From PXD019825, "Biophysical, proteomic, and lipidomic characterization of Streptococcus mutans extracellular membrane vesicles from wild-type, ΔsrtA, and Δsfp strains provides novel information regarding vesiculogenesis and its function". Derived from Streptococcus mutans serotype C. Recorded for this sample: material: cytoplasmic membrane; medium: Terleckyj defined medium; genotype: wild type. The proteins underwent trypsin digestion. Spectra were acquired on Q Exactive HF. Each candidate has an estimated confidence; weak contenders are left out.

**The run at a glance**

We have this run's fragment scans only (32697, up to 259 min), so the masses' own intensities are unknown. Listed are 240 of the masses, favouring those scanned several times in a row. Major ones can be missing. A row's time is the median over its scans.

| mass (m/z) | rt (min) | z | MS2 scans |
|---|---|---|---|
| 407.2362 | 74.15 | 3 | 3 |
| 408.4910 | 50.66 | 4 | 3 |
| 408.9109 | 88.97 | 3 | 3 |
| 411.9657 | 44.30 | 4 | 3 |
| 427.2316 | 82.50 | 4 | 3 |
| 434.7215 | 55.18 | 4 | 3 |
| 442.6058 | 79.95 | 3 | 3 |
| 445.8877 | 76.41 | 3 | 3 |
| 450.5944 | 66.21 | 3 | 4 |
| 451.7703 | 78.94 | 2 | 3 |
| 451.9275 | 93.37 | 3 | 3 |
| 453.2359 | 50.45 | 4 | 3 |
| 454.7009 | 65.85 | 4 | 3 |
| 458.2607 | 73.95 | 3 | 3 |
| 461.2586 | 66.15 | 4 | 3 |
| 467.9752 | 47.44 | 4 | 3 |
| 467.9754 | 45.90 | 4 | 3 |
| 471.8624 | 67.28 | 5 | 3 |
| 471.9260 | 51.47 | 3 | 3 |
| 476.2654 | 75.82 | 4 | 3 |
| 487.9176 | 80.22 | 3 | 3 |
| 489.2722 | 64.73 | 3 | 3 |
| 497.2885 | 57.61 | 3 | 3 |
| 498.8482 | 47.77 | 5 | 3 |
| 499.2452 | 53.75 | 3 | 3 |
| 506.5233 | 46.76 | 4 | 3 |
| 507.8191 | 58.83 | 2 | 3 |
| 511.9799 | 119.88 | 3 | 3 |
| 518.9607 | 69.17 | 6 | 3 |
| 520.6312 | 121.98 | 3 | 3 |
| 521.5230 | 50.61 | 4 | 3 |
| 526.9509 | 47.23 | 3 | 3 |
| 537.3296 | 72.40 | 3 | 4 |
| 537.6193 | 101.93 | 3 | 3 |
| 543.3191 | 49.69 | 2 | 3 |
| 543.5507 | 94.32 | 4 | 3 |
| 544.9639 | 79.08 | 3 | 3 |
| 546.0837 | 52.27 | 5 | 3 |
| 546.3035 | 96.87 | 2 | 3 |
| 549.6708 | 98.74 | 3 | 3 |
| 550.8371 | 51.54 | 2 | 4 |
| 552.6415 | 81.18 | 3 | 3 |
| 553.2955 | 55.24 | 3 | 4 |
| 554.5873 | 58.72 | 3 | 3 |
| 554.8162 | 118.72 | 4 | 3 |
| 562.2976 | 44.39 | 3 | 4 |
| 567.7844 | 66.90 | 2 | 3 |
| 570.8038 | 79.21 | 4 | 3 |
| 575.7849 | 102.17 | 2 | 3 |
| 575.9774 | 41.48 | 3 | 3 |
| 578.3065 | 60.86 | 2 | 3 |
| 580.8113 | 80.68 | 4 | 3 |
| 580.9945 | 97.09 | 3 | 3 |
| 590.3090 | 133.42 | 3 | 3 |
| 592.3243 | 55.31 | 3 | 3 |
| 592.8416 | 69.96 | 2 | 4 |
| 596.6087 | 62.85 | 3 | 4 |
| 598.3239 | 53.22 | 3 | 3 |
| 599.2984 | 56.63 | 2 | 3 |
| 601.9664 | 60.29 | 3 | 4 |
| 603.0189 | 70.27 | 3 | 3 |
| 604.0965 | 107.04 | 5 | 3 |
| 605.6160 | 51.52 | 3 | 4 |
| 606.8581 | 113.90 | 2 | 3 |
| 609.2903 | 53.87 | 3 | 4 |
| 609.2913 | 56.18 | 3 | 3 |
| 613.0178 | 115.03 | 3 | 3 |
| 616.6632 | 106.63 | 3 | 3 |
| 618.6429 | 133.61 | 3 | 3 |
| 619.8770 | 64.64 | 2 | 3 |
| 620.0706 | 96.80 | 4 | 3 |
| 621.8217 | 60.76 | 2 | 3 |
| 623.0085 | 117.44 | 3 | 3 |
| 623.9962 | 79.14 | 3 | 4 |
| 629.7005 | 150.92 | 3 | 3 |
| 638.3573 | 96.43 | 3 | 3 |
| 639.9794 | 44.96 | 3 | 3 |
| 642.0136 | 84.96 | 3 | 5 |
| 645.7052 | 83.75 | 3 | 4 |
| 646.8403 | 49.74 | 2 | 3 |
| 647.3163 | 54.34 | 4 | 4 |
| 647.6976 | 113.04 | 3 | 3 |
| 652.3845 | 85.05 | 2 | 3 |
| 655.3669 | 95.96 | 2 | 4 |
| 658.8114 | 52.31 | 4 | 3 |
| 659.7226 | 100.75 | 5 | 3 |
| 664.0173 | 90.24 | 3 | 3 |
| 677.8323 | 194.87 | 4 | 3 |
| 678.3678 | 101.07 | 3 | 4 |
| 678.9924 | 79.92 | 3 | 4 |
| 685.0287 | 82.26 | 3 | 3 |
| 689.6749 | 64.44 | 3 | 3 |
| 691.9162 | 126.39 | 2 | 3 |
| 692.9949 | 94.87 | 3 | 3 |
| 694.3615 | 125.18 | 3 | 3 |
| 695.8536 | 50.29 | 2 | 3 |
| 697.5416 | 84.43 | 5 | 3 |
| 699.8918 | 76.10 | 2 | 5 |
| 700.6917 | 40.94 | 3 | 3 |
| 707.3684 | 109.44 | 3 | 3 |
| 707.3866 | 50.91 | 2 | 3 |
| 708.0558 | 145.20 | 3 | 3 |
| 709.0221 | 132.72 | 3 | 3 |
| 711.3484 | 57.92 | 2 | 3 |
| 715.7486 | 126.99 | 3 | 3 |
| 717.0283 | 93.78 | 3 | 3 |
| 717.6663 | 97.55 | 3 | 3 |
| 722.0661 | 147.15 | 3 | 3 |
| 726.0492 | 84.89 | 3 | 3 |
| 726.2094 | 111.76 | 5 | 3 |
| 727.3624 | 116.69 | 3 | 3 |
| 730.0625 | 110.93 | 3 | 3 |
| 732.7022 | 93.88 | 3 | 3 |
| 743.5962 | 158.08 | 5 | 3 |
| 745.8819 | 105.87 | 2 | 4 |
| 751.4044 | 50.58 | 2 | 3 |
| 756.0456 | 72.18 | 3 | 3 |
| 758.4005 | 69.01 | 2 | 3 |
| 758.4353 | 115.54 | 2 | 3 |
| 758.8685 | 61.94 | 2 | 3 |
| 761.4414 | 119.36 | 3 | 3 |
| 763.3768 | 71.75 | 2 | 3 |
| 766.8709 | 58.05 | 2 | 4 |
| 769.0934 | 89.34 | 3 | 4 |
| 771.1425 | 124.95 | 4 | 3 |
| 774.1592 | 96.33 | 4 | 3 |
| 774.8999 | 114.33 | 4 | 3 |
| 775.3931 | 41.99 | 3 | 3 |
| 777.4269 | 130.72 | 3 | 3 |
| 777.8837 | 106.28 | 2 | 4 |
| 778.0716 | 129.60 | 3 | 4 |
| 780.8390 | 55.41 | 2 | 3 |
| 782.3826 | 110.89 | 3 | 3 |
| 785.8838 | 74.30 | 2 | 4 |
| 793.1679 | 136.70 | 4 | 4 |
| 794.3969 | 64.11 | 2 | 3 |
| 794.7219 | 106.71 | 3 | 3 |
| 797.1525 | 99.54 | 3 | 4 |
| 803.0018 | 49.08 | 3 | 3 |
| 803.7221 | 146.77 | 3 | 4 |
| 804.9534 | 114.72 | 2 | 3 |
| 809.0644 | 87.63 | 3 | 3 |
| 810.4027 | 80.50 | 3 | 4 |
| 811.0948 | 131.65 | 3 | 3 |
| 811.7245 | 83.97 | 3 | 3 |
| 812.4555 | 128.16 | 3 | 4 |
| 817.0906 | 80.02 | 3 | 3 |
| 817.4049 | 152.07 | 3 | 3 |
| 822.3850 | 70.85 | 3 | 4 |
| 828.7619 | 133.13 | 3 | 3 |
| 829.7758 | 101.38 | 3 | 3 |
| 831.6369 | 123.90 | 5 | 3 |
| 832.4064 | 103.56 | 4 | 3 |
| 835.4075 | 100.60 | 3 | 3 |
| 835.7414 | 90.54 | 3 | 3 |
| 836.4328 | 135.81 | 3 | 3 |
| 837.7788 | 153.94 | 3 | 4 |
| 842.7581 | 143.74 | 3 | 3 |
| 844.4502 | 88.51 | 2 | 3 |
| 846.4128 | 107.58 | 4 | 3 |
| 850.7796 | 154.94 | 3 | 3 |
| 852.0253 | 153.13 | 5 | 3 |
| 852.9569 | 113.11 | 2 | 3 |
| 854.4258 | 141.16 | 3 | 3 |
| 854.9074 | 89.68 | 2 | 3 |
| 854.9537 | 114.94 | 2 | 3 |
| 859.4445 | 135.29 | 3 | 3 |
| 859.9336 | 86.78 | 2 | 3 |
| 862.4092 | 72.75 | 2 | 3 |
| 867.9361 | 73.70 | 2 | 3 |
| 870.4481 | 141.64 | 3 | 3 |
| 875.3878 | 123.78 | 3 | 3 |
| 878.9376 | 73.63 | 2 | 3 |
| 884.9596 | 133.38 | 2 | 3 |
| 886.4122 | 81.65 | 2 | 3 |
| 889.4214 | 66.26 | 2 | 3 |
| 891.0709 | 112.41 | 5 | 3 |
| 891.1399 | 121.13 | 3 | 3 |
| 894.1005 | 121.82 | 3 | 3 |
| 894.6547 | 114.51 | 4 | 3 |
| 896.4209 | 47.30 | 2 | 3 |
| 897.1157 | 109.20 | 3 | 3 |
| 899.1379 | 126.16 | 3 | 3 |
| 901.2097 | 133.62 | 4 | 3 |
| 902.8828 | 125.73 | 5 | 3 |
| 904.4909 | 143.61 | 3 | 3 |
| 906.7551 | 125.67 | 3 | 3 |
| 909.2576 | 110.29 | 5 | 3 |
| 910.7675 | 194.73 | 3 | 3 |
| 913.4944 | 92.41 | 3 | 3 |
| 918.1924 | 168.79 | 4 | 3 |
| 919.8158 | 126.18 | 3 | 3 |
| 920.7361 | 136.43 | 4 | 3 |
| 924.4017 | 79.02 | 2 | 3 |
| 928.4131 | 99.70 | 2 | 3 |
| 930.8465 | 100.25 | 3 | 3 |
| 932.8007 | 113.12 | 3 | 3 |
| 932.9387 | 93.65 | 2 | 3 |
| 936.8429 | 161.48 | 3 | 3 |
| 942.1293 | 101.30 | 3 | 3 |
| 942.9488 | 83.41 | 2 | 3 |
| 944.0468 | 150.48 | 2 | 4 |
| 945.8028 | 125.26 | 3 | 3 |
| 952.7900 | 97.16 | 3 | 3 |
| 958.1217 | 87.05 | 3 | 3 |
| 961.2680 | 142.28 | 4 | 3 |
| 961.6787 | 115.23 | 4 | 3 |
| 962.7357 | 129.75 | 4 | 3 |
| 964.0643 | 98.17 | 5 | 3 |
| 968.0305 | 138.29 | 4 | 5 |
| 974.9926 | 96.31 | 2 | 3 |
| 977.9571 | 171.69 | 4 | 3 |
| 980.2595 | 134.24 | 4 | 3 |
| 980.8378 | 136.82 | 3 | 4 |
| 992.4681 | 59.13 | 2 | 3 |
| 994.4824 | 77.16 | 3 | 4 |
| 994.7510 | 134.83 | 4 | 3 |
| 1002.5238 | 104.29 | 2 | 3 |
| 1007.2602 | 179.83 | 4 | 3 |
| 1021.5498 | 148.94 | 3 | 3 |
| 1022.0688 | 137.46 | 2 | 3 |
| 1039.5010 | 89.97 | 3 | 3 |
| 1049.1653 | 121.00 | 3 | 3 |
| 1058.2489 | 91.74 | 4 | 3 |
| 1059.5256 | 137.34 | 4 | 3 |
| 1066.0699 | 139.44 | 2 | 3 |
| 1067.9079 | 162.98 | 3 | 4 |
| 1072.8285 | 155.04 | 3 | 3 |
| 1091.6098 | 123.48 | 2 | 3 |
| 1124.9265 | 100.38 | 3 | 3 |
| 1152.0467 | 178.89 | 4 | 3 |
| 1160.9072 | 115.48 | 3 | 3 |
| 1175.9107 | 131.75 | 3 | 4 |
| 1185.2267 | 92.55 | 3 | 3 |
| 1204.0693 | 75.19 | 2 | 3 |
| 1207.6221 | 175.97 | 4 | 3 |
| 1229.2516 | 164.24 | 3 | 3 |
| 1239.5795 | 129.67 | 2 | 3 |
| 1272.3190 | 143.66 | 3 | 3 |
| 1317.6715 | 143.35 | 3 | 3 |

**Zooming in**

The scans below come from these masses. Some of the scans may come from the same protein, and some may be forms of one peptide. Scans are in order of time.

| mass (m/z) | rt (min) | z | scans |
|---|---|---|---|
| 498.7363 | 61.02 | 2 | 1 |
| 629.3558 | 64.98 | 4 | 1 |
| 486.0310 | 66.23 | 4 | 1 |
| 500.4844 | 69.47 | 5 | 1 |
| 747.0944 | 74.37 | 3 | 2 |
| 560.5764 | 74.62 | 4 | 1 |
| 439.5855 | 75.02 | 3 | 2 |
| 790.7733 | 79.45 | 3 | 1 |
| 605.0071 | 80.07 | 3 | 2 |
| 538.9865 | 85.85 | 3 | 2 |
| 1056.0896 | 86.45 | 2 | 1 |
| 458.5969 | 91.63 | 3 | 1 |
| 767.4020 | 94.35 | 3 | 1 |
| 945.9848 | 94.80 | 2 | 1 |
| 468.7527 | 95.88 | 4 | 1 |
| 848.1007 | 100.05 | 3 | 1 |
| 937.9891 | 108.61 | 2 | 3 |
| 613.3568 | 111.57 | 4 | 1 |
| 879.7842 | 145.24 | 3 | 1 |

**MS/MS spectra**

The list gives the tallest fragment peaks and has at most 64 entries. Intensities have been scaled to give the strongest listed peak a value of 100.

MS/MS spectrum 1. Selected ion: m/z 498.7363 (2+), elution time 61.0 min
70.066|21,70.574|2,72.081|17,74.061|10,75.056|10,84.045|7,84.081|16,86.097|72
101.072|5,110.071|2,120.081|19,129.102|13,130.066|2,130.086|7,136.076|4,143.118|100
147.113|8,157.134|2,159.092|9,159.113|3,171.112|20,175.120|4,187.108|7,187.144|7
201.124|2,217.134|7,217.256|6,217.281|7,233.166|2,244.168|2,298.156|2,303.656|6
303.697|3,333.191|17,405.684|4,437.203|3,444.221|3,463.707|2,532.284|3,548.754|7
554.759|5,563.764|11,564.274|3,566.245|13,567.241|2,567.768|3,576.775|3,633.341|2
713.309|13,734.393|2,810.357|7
Plausible peptides:
- VSPFEMMR: 0.99
Protein: Ribonuclease P (IGS65_009025, A0AAX1K230)
Explained peaks:
175.120 → y1
437.203 → y3
566.245 → y4
713.309 → y5
810.357 → y6
405.684 → y6²⁺
187.108 → b2
159.113 → a2
70.066 → imm. P
72.081 → imm. V
84.045 → imm. E-H2O
120.081 → imm. F

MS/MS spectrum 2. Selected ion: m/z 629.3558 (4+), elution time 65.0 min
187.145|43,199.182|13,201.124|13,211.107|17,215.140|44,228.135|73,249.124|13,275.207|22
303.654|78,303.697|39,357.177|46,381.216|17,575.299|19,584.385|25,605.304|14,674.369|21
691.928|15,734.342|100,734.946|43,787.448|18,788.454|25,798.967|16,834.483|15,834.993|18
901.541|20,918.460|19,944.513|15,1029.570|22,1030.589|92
Plausible peptides:
- M(+15.99)KTDIEIAQSVDLRPITNVVKK: 0.90
Protein: Formate--tetrahydrofolate ligase (fhs, Q59925)
Explained peaks:
275.207 → y2
584.385 → y10²⁺
734.946 → y13²⁺
798.967 → y14²⁺
834.483 → y15²⁺
605.304 → b5
734.342 → b6
918.460 → b8

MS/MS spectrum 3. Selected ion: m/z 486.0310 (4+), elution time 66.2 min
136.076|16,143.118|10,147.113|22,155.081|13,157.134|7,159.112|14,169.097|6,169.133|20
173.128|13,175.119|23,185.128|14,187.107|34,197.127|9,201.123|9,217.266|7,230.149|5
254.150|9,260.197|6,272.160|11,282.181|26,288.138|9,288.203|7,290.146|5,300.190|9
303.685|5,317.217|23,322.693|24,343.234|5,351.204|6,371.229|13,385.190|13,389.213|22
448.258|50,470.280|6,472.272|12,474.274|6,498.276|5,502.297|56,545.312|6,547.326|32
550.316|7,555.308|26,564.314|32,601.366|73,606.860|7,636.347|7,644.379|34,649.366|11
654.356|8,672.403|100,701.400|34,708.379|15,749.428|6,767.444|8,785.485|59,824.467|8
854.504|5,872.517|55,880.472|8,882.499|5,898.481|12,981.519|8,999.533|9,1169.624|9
Plausible peptides:
- KTMIAIREPSLGPVMGIK: 0.99
Protein: Formate--tetrahydrofolate ligase (fhs, Q59925)
Explained peaks:
147.113 → y1
260.197 → y2
317.217 → y3
159.112 → y3²⁺
448.258 → y4
547.326 → y5
644.379 → y6
322.693 → y6²⁺
701.400 → y7
351.204 → y7²⁺
230.149 → b2
474.274 → b4
545.312 → b5
472.272 → b8²⁺
564.314 → b10²⁺
649.366 → b12²⁺
300.190 → y3-NH3
555.308 → b10-H2O²⁺
254.150 → internal GPV
288.138 → internal VMG
385.190 → internal GPVM
498.276 → internal PVMGI
Probable second peptide in the scan: VSLAVLVDR, charge 2, m/z 486.30; its peaks: y1 175.119, b2 187.107, y2 290.146, b4 371.229, y3 389.213, y4 502.297, y5 601.366, y6 672.403, y7 785.485, y8 872.517

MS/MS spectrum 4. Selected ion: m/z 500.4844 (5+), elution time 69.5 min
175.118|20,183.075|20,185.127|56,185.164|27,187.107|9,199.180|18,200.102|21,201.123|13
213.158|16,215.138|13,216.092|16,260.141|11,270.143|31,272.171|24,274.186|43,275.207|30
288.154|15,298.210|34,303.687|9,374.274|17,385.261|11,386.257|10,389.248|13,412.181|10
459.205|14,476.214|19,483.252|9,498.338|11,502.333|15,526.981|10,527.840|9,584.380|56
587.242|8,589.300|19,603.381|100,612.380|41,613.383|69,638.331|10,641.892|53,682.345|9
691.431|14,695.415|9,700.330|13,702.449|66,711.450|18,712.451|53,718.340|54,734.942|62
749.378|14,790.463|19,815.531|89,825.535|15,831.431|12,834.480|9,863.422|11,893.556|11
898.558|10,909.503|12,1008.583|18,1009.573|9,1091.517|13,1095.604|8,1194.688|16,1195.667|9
Compared with scan 2, the neutral mass is about 16.01 Da lighter. Recurring here: scan 2's y2, y10²⁺, y13²⁺ and y15²⁺. Shifted by that mass: scan 2's b5 to 589.300, b6 to 718.340.
Plausible peptides:
- MKTDIEIAQSVDLRPITNVVKK: 0.99
Protein: Formate--tetrahydrofolate ligase (fhs, Q59925)
Explained peaks:
275.207 → y2
374.274 → y3
898.558 → y8
527.840 → y9²⁺
584.380 → y10²⁺
641.892 → y11²⁺
691.431 → y12²⁺
734.942 → y13²⁺
834.480 → y15²⁺
260.141 → b2
476.214 → b4
589.300 → b5
718.340 → b6
831.431 → b7
790.463 → y14-NH3²⁺
700.330 → b6-H2O
459.205 → internal TDIE

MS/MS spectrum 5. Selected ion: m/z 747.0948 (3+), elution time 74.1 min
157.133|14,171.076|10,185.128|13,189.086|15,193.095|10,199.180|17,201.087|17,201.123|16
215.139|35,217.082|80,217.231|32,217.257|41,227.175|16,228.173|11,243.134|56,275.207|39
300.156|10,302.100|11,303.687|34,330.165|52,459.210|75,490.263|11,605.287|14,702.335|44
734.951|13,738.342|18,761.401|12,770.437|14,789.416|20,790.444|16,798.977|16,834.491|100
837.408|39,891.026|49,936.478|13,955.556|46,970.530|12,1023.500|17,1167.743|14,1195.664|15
Compared with scan 4, the neutral mass is about 259.12 Da lighter. The peaks in common include that scan's y2, y13²⁺ and y15²⁺. Shifted by that mass: that scan's b6 to 459.210 (b4 here).
Plausible peptides:
- TDIEIAQSVDLRPITNVVKK: 0.90
Protein: Formate--tetrahydrofolate ligase (fhs, Q59925)
Explained peaks:
275.207 → y2
1167.743 → y10
734.951 → y13²⁺
798.977 → y14²⁺
834.491 → y15²⁺
891.026 → y16²⁺
955.556 → y17²⁺
217.082 → b2
330.165 → b3
459.210 → b4
189.086 → a2
157.133 → internal IA-CO
185.128 → internal IA
215.139 → internal IT
243.134 → internal IE

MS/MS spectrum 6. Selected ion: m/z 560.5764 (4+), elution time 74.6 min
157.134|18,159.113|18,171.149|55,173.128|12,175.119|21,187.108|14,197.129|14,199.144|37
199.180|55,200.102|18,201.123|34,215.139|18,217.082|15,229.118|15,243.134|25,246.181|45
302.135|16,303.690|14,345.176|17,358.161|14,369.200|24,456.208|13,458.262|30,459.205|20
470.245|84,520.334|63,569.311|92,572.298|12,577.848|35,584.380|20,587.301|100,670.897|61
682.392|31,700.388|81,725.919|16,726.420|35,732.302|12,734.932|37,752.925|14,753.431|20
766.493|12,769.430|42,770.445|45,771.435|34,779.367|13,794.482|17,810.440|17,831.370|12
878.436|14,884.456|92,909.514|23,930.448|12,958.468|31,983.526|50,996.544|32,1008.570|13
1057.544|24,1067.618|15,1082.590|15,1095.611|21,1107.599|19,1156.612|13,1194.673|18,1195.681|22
Plausible peptides:
- KTDIEIAQSVDLRPITNVVK: 0.90
Protein: Formate--tetrahydrofolate ligase (fhs, Q59925)
Explained peaks:
246.181 → y2
173.128 → y3²⁺
520.334 → y9²⁺
577.848 → y10²⁺
670.897 → y12²⁺
734.932 → y13²⁺
770.445 → y14²⁺
345.176 → b3
458.262 → b4
587.301 → b5
700.388 → b6
725.919 → y13-H2O²⁺
726.420 → y13-NH3²⁺
302.135 → internal SVD
358.161 → internal DIE
459.205 → internal TDIE

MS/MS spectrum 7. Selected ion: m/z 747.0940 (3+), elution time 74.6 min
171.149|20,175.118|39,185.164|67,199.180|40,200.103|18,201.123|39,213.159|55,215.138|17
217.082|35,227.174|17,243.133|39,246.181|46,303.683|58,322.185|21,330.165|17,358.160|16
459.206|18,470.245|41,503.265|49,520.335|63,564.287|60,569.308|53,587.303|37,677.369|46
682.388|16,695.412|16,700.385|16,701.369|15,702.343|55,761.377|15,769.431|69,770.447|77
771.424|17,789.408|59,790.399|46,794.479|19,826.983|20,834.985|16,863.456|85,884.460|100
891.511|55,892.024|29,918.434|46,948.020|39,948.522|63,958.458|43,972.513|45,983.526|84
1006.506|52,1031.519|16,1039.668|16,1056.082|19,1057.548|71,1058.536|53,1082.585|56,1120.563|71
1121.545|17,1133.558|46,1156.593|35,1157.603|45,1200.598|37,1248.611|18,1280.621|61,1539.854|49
Same neutral mass as scan 6, in a different charge state and at about the same time. Shared peaks include scan 6's b5, b6, y2, y9²⁺ and y14²⁺.
Plausible peptides:
- KTDIEIAQSVDLRPITNVVK: 0.90
Protein: Formate--tetrahydrofolate ligase (fhs, Q59925)
Explained peaks:
246.181 → y2
1039.668 → y9
520.335 → y9²⁺
770.447 → y14²⁺
826.983 → y15²⁺
891.511 → y16²⁺
1056.082 → y19²⁺
587.303 → b5
700.385 → b6
771.424 → b7
1200.598 → b11
948.020 → b17²⁺
682.388 → b6-H2O
948.522 → b17²⁺ isotope

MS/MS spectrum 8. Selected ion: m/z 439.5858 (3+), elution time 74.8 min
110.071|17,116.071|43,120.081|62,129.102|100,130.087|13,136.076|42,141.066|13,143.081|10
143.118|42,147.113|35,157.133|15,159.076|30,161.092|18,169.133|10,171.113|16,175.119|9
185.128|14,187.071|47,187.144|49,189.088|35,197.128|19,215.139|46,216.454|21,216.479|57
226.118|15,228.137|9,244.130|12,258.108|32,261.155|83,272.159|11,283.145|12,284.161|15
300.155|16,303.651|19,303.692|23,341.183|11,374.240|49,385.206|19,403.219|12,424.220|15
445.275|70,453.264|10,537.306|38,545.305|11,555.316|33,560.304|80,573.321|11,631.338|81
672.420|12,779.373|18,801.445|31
Plausible peptides:
- STITIGLADALNK: 0.99
Protein: Formate--tetrahydrofolate ligase (fhs, Q59925)
Explained peaks:
147.113 → y1
261.155 → y2
374.240 → y3
445.275 → y4
560.304 → y5
631.338 → y6
801.445 → y8
189.088 → b2
403.219 → b4
573.321 → b6
129.102 → y1-H2O
130.087 → y1-NH3
244.130 → y2-NH3
284.161 → b3-H2O
385.206 → b4-H2O
555.316 → b6-H2O
161.092 → a2
258.108 → internal ADA
272.159 → internal TIG
300.155 → internal LAD

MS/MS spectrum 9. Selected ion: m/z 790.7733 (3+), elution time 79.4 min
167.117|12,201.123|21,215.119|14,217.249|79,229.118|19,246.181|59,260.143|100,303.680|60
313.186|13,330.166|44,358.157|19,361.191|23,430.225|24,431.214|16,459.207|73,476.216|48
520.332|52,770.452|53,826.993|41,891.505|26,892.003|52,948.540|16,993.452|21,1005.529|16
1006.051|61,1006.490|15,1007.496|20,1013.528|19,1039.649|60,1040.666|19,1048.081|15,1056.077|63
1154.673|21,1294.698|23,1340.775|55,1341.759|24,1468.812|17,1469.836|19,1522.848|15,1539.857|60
Against scan 4, this peptide measures about 128.09 Da lighter. Recurring here: that scan's b2 and b4. Shifted by that mass, divided by the ion's charge: scan 4's y3 to 246.181 (y2 here), y10²⁺ to 520.332 (y9²⁺ here), y15²⁺ to 770.452 (y14²⁺ here).
Plausible peptides:
- MKTDIEIAQSVDLRPITNVVK: 0.99
Protein: Formate--tetrahydrofolate ligase (fhs, Q59925)
Explained peaks:
246.181 → y2
1039.649 → y9
520.332 → y9²⁺
1154.673 → y10
1340.775 → y12
1539.857 → y14
770.452 → y14²⁺
826.993 → y15²⁺
891.505 → y16²⁺
1056.077 → y19²⁺
260.143 → b2
361.191 → b3
476.216 → b4
1013.528 → b18²⁺
1522.848 → y14-NH3
201.123 → internal DI-CO
229.118 → internal DI
313.186 → internal IAQ
330.166 → internal TDI
358.157 → internal DIE
459.207 → internal TDIE
892.003 → y16²⁺ isotope

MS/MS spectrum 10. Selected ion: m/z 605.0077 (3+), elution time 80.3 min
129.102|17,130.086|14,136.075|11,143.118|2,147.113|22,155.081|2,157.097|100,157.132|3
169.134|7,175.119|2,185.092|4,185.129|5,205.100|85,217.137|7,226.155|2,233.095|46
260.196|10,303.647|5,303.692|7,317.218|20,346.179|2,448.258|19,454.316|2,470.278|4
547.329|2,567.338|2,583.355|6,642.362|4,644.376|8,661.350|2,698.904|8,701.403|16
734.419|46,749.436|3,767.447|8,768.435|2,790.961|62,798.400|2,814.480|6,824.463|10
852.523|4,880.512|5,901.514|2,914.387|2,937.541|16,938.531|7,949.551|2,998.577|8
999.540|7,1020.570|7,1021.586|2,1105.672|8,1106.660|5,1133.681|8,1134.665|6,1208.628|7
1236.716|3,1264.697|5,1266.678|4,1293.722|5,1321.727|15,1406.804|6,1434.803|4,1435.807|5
Against scan 3, the neutral mass is about 128.09 Da lighter. Shared peaks include scan 3's y1, y2, y3, y4, y5, y6 and y7. Shifted by that mass: scan 3's b4 to 346.179 (b3 here).
Plausible peptides:
- TMIAIREPSLGPVMGIK: 0.99
Protein: Formate--tetrahydrofolate ligase (fhs, Q59925)
Explained peaks:
147.113 → y1
260.196 → y2
317.218 → y3
448.258 → y4
547.329 → y5
644.376 → y6
701.403 → y7
814.480 → y8
901.514 → y9
998.577 → y10
642.362 → y12²⁺
698.904 → y13²⁺
734.419 → y14²⁺
790.961 → y15²⁺
233.095 → b2
346.179 → b3
999.540 → b9
1266.678 → b12
129.102 → y1-H2O
130.086 → y1-NH3
205.100 → a2
155.081 → internal GP
157.097 → internal PS-CO
157.132 → internal IA-CO
185.092 → internal PS
185.129 → internal IA
454.316 → internal IAIR

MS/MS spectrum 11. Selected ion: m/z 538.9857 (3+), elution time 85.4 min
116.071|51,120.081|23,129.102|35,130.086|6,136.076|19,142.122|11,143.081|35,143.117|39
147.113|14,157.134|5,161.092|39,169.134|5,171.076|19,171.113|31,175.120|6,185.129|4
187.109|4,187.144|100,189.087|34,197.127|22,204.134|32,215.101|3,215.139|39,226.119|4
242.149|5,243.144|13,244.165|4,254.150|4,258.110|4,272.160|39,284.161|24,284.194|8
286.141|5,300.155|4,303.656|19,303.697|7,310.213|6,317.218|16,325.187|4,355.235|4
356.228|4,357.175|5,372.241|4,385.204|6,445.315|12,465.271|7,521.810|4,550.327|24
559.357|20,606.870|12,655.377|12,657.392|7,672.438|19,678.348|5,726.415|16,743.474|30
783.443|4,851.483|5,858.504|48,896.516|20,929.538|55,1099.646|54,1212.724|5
Against scan 8, the neutral mass is about 298.20 Da heavier. The peaks in common include that scan's b2 and y1. Shifted by that mass: that scan's y2 to 559.357 (y5 here), y3 to 672.438 (y6 here), y4 to 743.474 (y7 here), y5 to 858.504 (y8 here), y6 to 929.538 (y9 here).
Plausible peptides:
- STITIGLADALNKIGK: 0.99
Protein: Formate--tetrahydrofolate ligase (fhs, Q59925)
Explained peaks:
147.113 → y1
204.134 → y2
317.218 → y3
445.315 → y4
559.357 → y5
672.438 → y6
743.474 → y7
372.241 → y7²⁺
858.504 → y8
929.538 → y9
465.271 → y9²⁺
521.810 → y10²⁺
1099.646 → y11
550.327 → y11²⁺
1212.724 → y12
606.870 → y12²⁺
657.392 → y13²⁺
189.087 → b2
129.102 → y1-H2O
130.086 → y1-NH3
187.109 → y2-NH3
171.076 → b2-H2O
284.161 → b3-H2O
385.204 → b4-H2O
726.415 → b15-NH3²⁺
161.092 → a2
143.117 → internal IG-CO
157.134 → internal LA-CO
171.113 → internal IG
185.129 → internal LA
187.144 → internal TI-CO
197.127 → internal TI-H2O
215.139 → internal TI
242.149 → internal GLA
243.144 → internal NK
254.150 → internal TIG-H2O
258.110 → internal ADA
272.160 → internal TIG
284.194 → internal IGL
300.155 → internal LAD
355.235 → internal IGLA
356.228 → internal LNK
357.175 → internal GLAD

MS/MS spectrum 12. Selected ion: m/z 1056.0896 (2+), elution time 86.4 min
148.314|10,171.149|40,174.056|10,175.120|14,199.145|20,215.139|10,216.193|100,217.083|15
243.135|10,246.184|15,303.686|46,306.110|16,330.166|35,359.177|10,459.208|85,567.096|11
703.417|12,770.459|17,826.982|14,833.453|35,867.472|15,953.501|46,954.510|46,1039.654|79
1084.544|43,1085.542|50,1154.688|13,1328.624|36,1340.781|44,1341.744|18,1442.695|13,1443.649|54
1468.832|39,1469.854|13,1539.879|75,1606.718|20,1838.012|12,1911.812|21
Against scan 7, the neutral mass is about 128.10 Da lighter. Shared peaks include that scan's y2, y9, y14²⁺ and y15²⁺. Shifted by that mass: scan 7's b5 to 459.208 (b4 here).
Plausible peptides:
- TDIEIAQSVDLRPITNVVK: 0.99
Protein: Formate--tetrahydrofolate ligase (fhs, Q59925)
Explained peaks:
246.184 → y2
1039.654 → y9
1154.688 → y10
1340.781 → y12
1468.832 → y13
1539.879 → y14
770.459 → y14²⁺
826.982 → y15²⁺
217.083 → b2
330.166 → b3
459.208 → b4

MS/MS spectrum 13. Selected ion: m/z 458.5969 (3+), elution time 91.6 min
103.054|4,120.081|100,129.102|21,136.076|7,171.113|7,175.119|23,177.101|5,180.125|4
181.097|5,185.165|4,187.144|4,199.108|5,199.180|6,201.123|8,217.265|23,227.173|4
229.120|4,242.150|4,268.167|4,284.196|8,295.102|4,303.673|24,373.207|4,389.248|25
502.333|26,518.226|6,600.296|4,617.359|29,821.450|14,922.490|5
Plausible peptides:
- LLGAPTGFDITIR: 0.99
Protein: Formate--tetrahydrofolate ligase (fhs, Q59925)
Explained peaks:
175.119 → y1
389.248 → y3
502.333 → y4
617.359 → y5
821.450 → y7
922.490 → y8
227.173 → b2
284.196 → b3
199.180 → a2
171.113 → internal LG
181.097 → internal PT-H2O
199.108 → internal PT
242.150 → internal LGA
518.226 → internal PTGFD
120.081 → imm. F

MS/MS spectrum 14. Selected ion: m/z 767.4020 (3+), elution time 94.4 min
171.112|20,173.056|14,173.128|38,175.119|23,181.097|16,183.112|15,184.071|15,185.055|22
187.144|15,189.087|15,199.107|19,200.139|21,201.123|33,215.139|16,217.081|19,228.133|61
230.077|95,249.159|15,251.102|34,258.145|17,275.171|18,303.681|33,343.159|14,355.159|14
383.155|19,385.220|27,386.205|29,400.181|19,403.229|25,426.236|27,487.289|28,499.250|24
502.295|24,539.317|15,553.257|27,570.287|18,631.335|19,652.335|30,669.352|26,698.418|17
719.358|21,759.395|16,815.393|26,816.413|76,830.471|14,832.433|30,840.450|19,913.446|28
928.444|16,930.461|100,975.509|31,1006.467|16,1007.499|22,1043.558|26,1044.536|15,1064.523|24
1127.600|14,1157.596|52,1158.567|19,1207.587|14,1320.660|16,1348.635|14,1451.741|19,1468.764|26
Plausible peptides:
- TQIAQIVKNGWDNLPIC(+57.02)MAK: 0.35
Protein: Formate--tetrahydrofolate ligase (fhs, Q59925), if the peptide is right
Explained peaks:
719.358 → y6
832.433 → y7
1468.764 → b13
200.139 → y2-H2O
201.123 → y2-NH3
669.352 → b12-NH3²⁺
1451.741 → b13-NH3

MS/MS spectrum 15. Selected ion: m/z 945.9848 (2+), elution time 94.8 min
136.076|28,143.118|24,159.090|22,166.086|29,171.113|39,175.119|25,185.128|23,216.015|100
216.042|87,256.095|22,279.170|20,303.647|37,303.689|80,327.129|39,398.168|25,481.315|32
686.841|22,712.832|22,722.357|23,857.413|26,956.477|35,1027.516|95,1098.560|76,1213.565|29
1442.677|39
Plausible peptides:
- KPAALNM(+15.99)DVAADGTALGLF: 0.99
Protein: Formate--tetrahydrofolate ligase (fhs, Q59925)
Explained peaks:
166.086 → y1
279.170 → y2
481.315 → b5
857.413 → b8
956.477 → b9
1027.516 → b10
1098.560 → b11
1213.565 → b12
1442.677 → b15
712.832 → b15-H2O²⁺
143.118 → internal VA-CO
171.113 → internal VA
185.128 → internal AL

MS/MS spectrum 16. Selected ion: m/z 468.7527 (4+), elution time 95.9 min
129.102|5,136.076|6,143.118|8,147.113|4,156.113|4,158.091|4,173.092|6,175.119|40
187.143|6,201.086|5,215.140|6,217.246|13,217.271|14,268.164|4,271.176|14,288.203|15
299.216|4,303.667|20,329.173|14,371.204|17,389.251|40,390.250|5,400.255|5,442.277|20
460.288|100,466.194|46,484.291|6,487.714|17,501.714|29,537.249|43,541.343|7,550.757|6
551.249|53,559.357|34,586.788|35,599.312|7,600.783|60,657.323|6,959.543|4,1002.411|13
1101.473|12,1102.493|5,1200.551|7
Plausible peptides:
- APNLPTSPDAVVIVATIR with a calcium ion in place of two protons (+37.947 Da) (unlocalised): 0.40
Protein: Formate--tetrahydrofolate ligase (fhs, Q59925), if the peptide is right
Explained peaks:
175.119 → y1
288.203 → y2
389.251 → y3
460.288 → y4
559.357 → y5
1002.411 → b10
1200.551 → b12
158.091 → y1-NH3
271.176 → y2-NH3
442.277 → y4-H2O
541.343 → y5-H2O

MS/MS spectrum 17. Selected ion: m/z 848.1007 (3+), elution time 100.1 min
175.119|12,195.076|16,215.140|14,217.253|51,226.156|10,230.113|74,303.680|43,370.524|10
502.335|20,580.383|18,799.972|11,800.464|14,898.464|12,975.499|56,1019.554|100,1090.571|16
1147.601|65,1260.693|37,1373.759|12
Plausible peptides:
- TQYSFSDDPKLLGAPTGFDITIR: 0.90
Protein: Formate--tetrahydrofolate ligase (fhs, Q59925)
Explained peaks:
175.119 → y1
502.335 → y4
1019.554 → y9
1090.571 → y10
1147.601 → y11
1260.693 → y12
1373.759 → y13
799.972 → y15²⁺
230.113 → b2
215.140 → internal IT
226.156 → internal PK
580.383 → internal PKLLGA

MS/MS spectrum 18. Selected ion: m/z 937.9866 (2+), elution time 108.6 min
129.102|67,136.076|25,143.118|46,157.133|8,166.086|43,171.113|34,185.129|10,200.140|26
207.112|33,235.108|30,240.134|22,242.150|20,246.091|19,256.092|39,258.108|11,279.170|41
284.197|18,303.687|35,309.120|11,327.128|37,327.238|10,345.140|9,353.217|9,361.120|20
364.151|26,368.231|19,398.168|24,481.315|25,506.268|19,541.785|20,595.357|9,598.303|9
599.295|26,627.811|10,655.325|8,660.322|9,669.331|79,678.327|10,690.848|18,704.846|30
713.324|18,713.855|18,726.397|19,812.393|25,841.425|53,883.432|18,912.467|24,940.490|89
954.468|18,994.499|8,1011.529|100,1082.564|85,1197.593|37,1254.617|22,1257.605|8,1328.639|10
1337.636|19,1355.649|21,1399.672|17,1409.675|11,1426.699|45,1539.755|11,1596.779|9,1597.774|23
Relative to scan 15, the neutral mass is about 16.00 Da lighter. The peaks in common include scan 15's b5, y1 and y2. Shifted by that mass: scan 15's b8 to 841.425, b9 to 940.490, b10 to 1011.529, b11 to 1082.564, b12 to 1197.593.
Plausible peptides:
- KPAALNMDVAADGTALGLF: 0.99
Protein: Formate--tetrahydrofolate ligase (fhs, Q59925)
Explained peaks:
166.086 → y1
279.170 → y2
368.231 → b4
481.315 → b5
595.357 → b6
726.397 → b7
841.425 → b8
940.490 → b9
1011.529 → b10
506.268 → b10²⁺
1082.564 → b11
541.785 → b11²⁺
1197.593 → b12
599.295 → b12²⁺
1254.617 → b13
627.811 → b13²⁺
1355.649 → b14
678.327 → b14²⁺
1426.699 → b15
713.855 → b15²⁺
994.499 → b10-NH3
1337.636 → b14-H2O
669.331 → b14-H2O²⁺
1409.675 → b15-NH3
704.846 → b15-H2O²⁺
143.118 → internal VA-CO
157.133 → internal AL-CO
171.113 → internal VA
185.129 → internal AL
240.134 → internal PAA
242.150 → internal VAA
246.091 → internal NM
258.108 → internal AAD
284.197 → internal LGL
345.140 → internal ADGT
353.217 → internal PAAL
361.120 → internal NMD
598.303 → internal PAALNM

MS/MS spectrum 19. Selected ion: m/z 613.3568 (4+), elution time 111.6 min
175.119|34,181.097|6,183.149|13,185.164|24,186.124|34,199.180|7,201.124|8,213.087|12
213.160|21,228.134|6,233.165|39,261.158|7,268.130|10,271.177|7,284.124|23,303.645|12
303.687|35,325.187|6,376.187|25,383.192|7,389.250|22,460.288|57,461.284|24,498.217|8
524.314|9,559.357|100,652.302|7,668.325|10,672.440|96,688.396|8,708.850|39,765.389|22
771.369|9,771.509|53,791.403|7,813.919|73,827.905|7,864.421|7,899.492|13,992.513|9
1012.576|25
Plausible peptides:
- FLDIKAPNLPTSPDAVVIVATIR: 0.99
Protein: Formate--tetrahydrofolate ligase (fhs, Q59925)
Explained peaks:
175.119 → y1
389.250 → y3
460.288 → y4
559.357 → y5
672.440 → y6
771.509 → y7
261.158 → b2
376.187 → b3
688.396 → b6
899.492 → b8
1012.576 → b9
271.177 → y2-NH3
186.124 → y3-H2O²⁺
233.165 → a2
185.164 → internal VI-CO
213.087 → internal PD
213.160 → internal VI
228.134 → internal NL
284.124 → internal PDA
325.187 → internal PNL
383.192 → internal PTSP
498.217 → internal PTSPD

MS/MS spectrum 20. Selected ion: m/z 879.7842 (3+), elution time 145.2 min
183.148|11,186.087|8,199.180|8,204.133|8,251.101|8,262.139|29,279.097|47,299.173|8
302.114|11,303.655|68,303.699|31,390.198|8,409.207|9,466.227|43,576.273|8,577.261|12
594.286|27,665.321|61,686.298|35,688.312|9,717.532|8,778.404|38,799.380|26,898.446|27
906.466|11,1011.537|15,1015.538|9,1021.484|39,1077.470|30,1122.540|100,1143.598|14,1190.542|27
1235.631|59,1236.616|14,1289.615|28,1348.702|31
Plausible peptides:
- YDIPISEGSDLVILTDQLAQGFDK: 0.99
Protein: Ribonuclease P (IGS65_009025, A0AAX1K230)
Explained peaks:
262.139 → y2
409.207 → y3
466.227 → y4
594.286 → y5
665.321 → y6
778.404 → y7
906.466 → y8
1021.484 → y9
1122.540 → y10
1235.631 → y11
1348.702 → y12
279.097 → b2
1077.470 → b10
1190.542 → b11
1289.615 → b12
576.273 → y5-H2O
577.261 → y5-NH3
251.101 → a2
186.087 → internal QG

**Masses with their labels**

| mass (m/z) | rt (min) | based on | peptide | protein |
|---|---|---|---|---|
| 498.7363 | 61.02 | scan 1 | VSPFEMMR | Ribonuclease P (A0AAX1K230) |
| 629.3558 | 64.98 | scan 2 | M(+15.99)KTDIEIAQSVDLRPITNVVKK | fhs |
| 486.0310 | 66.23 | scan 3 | KTMIAIREPSLGPVMGIK | fhs |
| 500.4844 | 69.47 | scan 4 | MKTDIEIAQSVDLRPITNVVKK | fhs |
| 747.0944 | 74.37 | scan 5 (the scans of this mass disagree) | TDIEIAQSVDLRPITNVVKK | fhs |
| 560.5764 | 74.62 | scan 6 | KTDIEIAQSVDLRPITNVVK | fhs |
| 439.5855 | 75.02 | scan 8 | STITIGLADALNK | fhs |
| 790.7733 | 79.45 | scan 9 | MKTDIEIAQSVDLRPITNVVK | fhs |
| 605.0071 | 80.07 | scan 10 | TMIAIREPSLGPVMGIK | fhs |
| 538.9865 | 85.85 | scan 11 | STITIGLADALNKIGK | fhs |
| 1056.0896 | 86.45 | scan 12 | TDIEIAQSVDLRPITNVVK | fhs |
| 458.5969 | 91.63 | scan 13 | LLGAPTGFDITIR | fhs |
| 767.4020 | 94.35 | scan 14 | TQIAQIVKNGWDNLPIC(+57.02)MAK (only a guess) | fhs, if the peptide is right |
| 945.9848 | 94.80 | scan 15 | KPAALNM(+15.99)DVAADGTALGLF | fhs |
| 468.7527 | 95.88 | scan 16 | APNLPTSPDAVVIVATIR plus a calcium ion in place of two protons (+37.947 Da), site not determined (only a guess) | fhs, if the peptide is right |
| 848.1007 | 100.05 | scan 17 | TQYSFSDDPKLLGAPTGFDITIR | fhs |
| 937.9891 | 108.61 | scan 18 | KPAALNMDVAADGTALGLF | fhs |
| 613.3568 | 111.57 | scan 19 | FLDIKAPNLPTSPDAVVIVATIR | fhs |
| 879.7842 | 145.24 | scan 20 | YDIPISEGSDLVILTDQLAQGFDK | Ribonuclease P (A0AAX1K230) |

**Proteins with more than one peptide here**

- Scans 1 and 20: 2 peptides of Ribonuclease P (IGS65_009025, A0AAX1K230). These scans cover residues 54-61 and 175-198 of its 208 residues.
- Scans 2, 3, 4, 5, 6, 7, 8, 9, 10, 11, 12, 13, 15, 17, 18 and 19: 13 peptides of Formate--tetrahydrofolate ligase (fhs, Q59925). These scans cover residues 1-22, 72-105, 310-332, 489-511 and 538-556 of its 556 residues. Scans 14 and 16 may belong here too.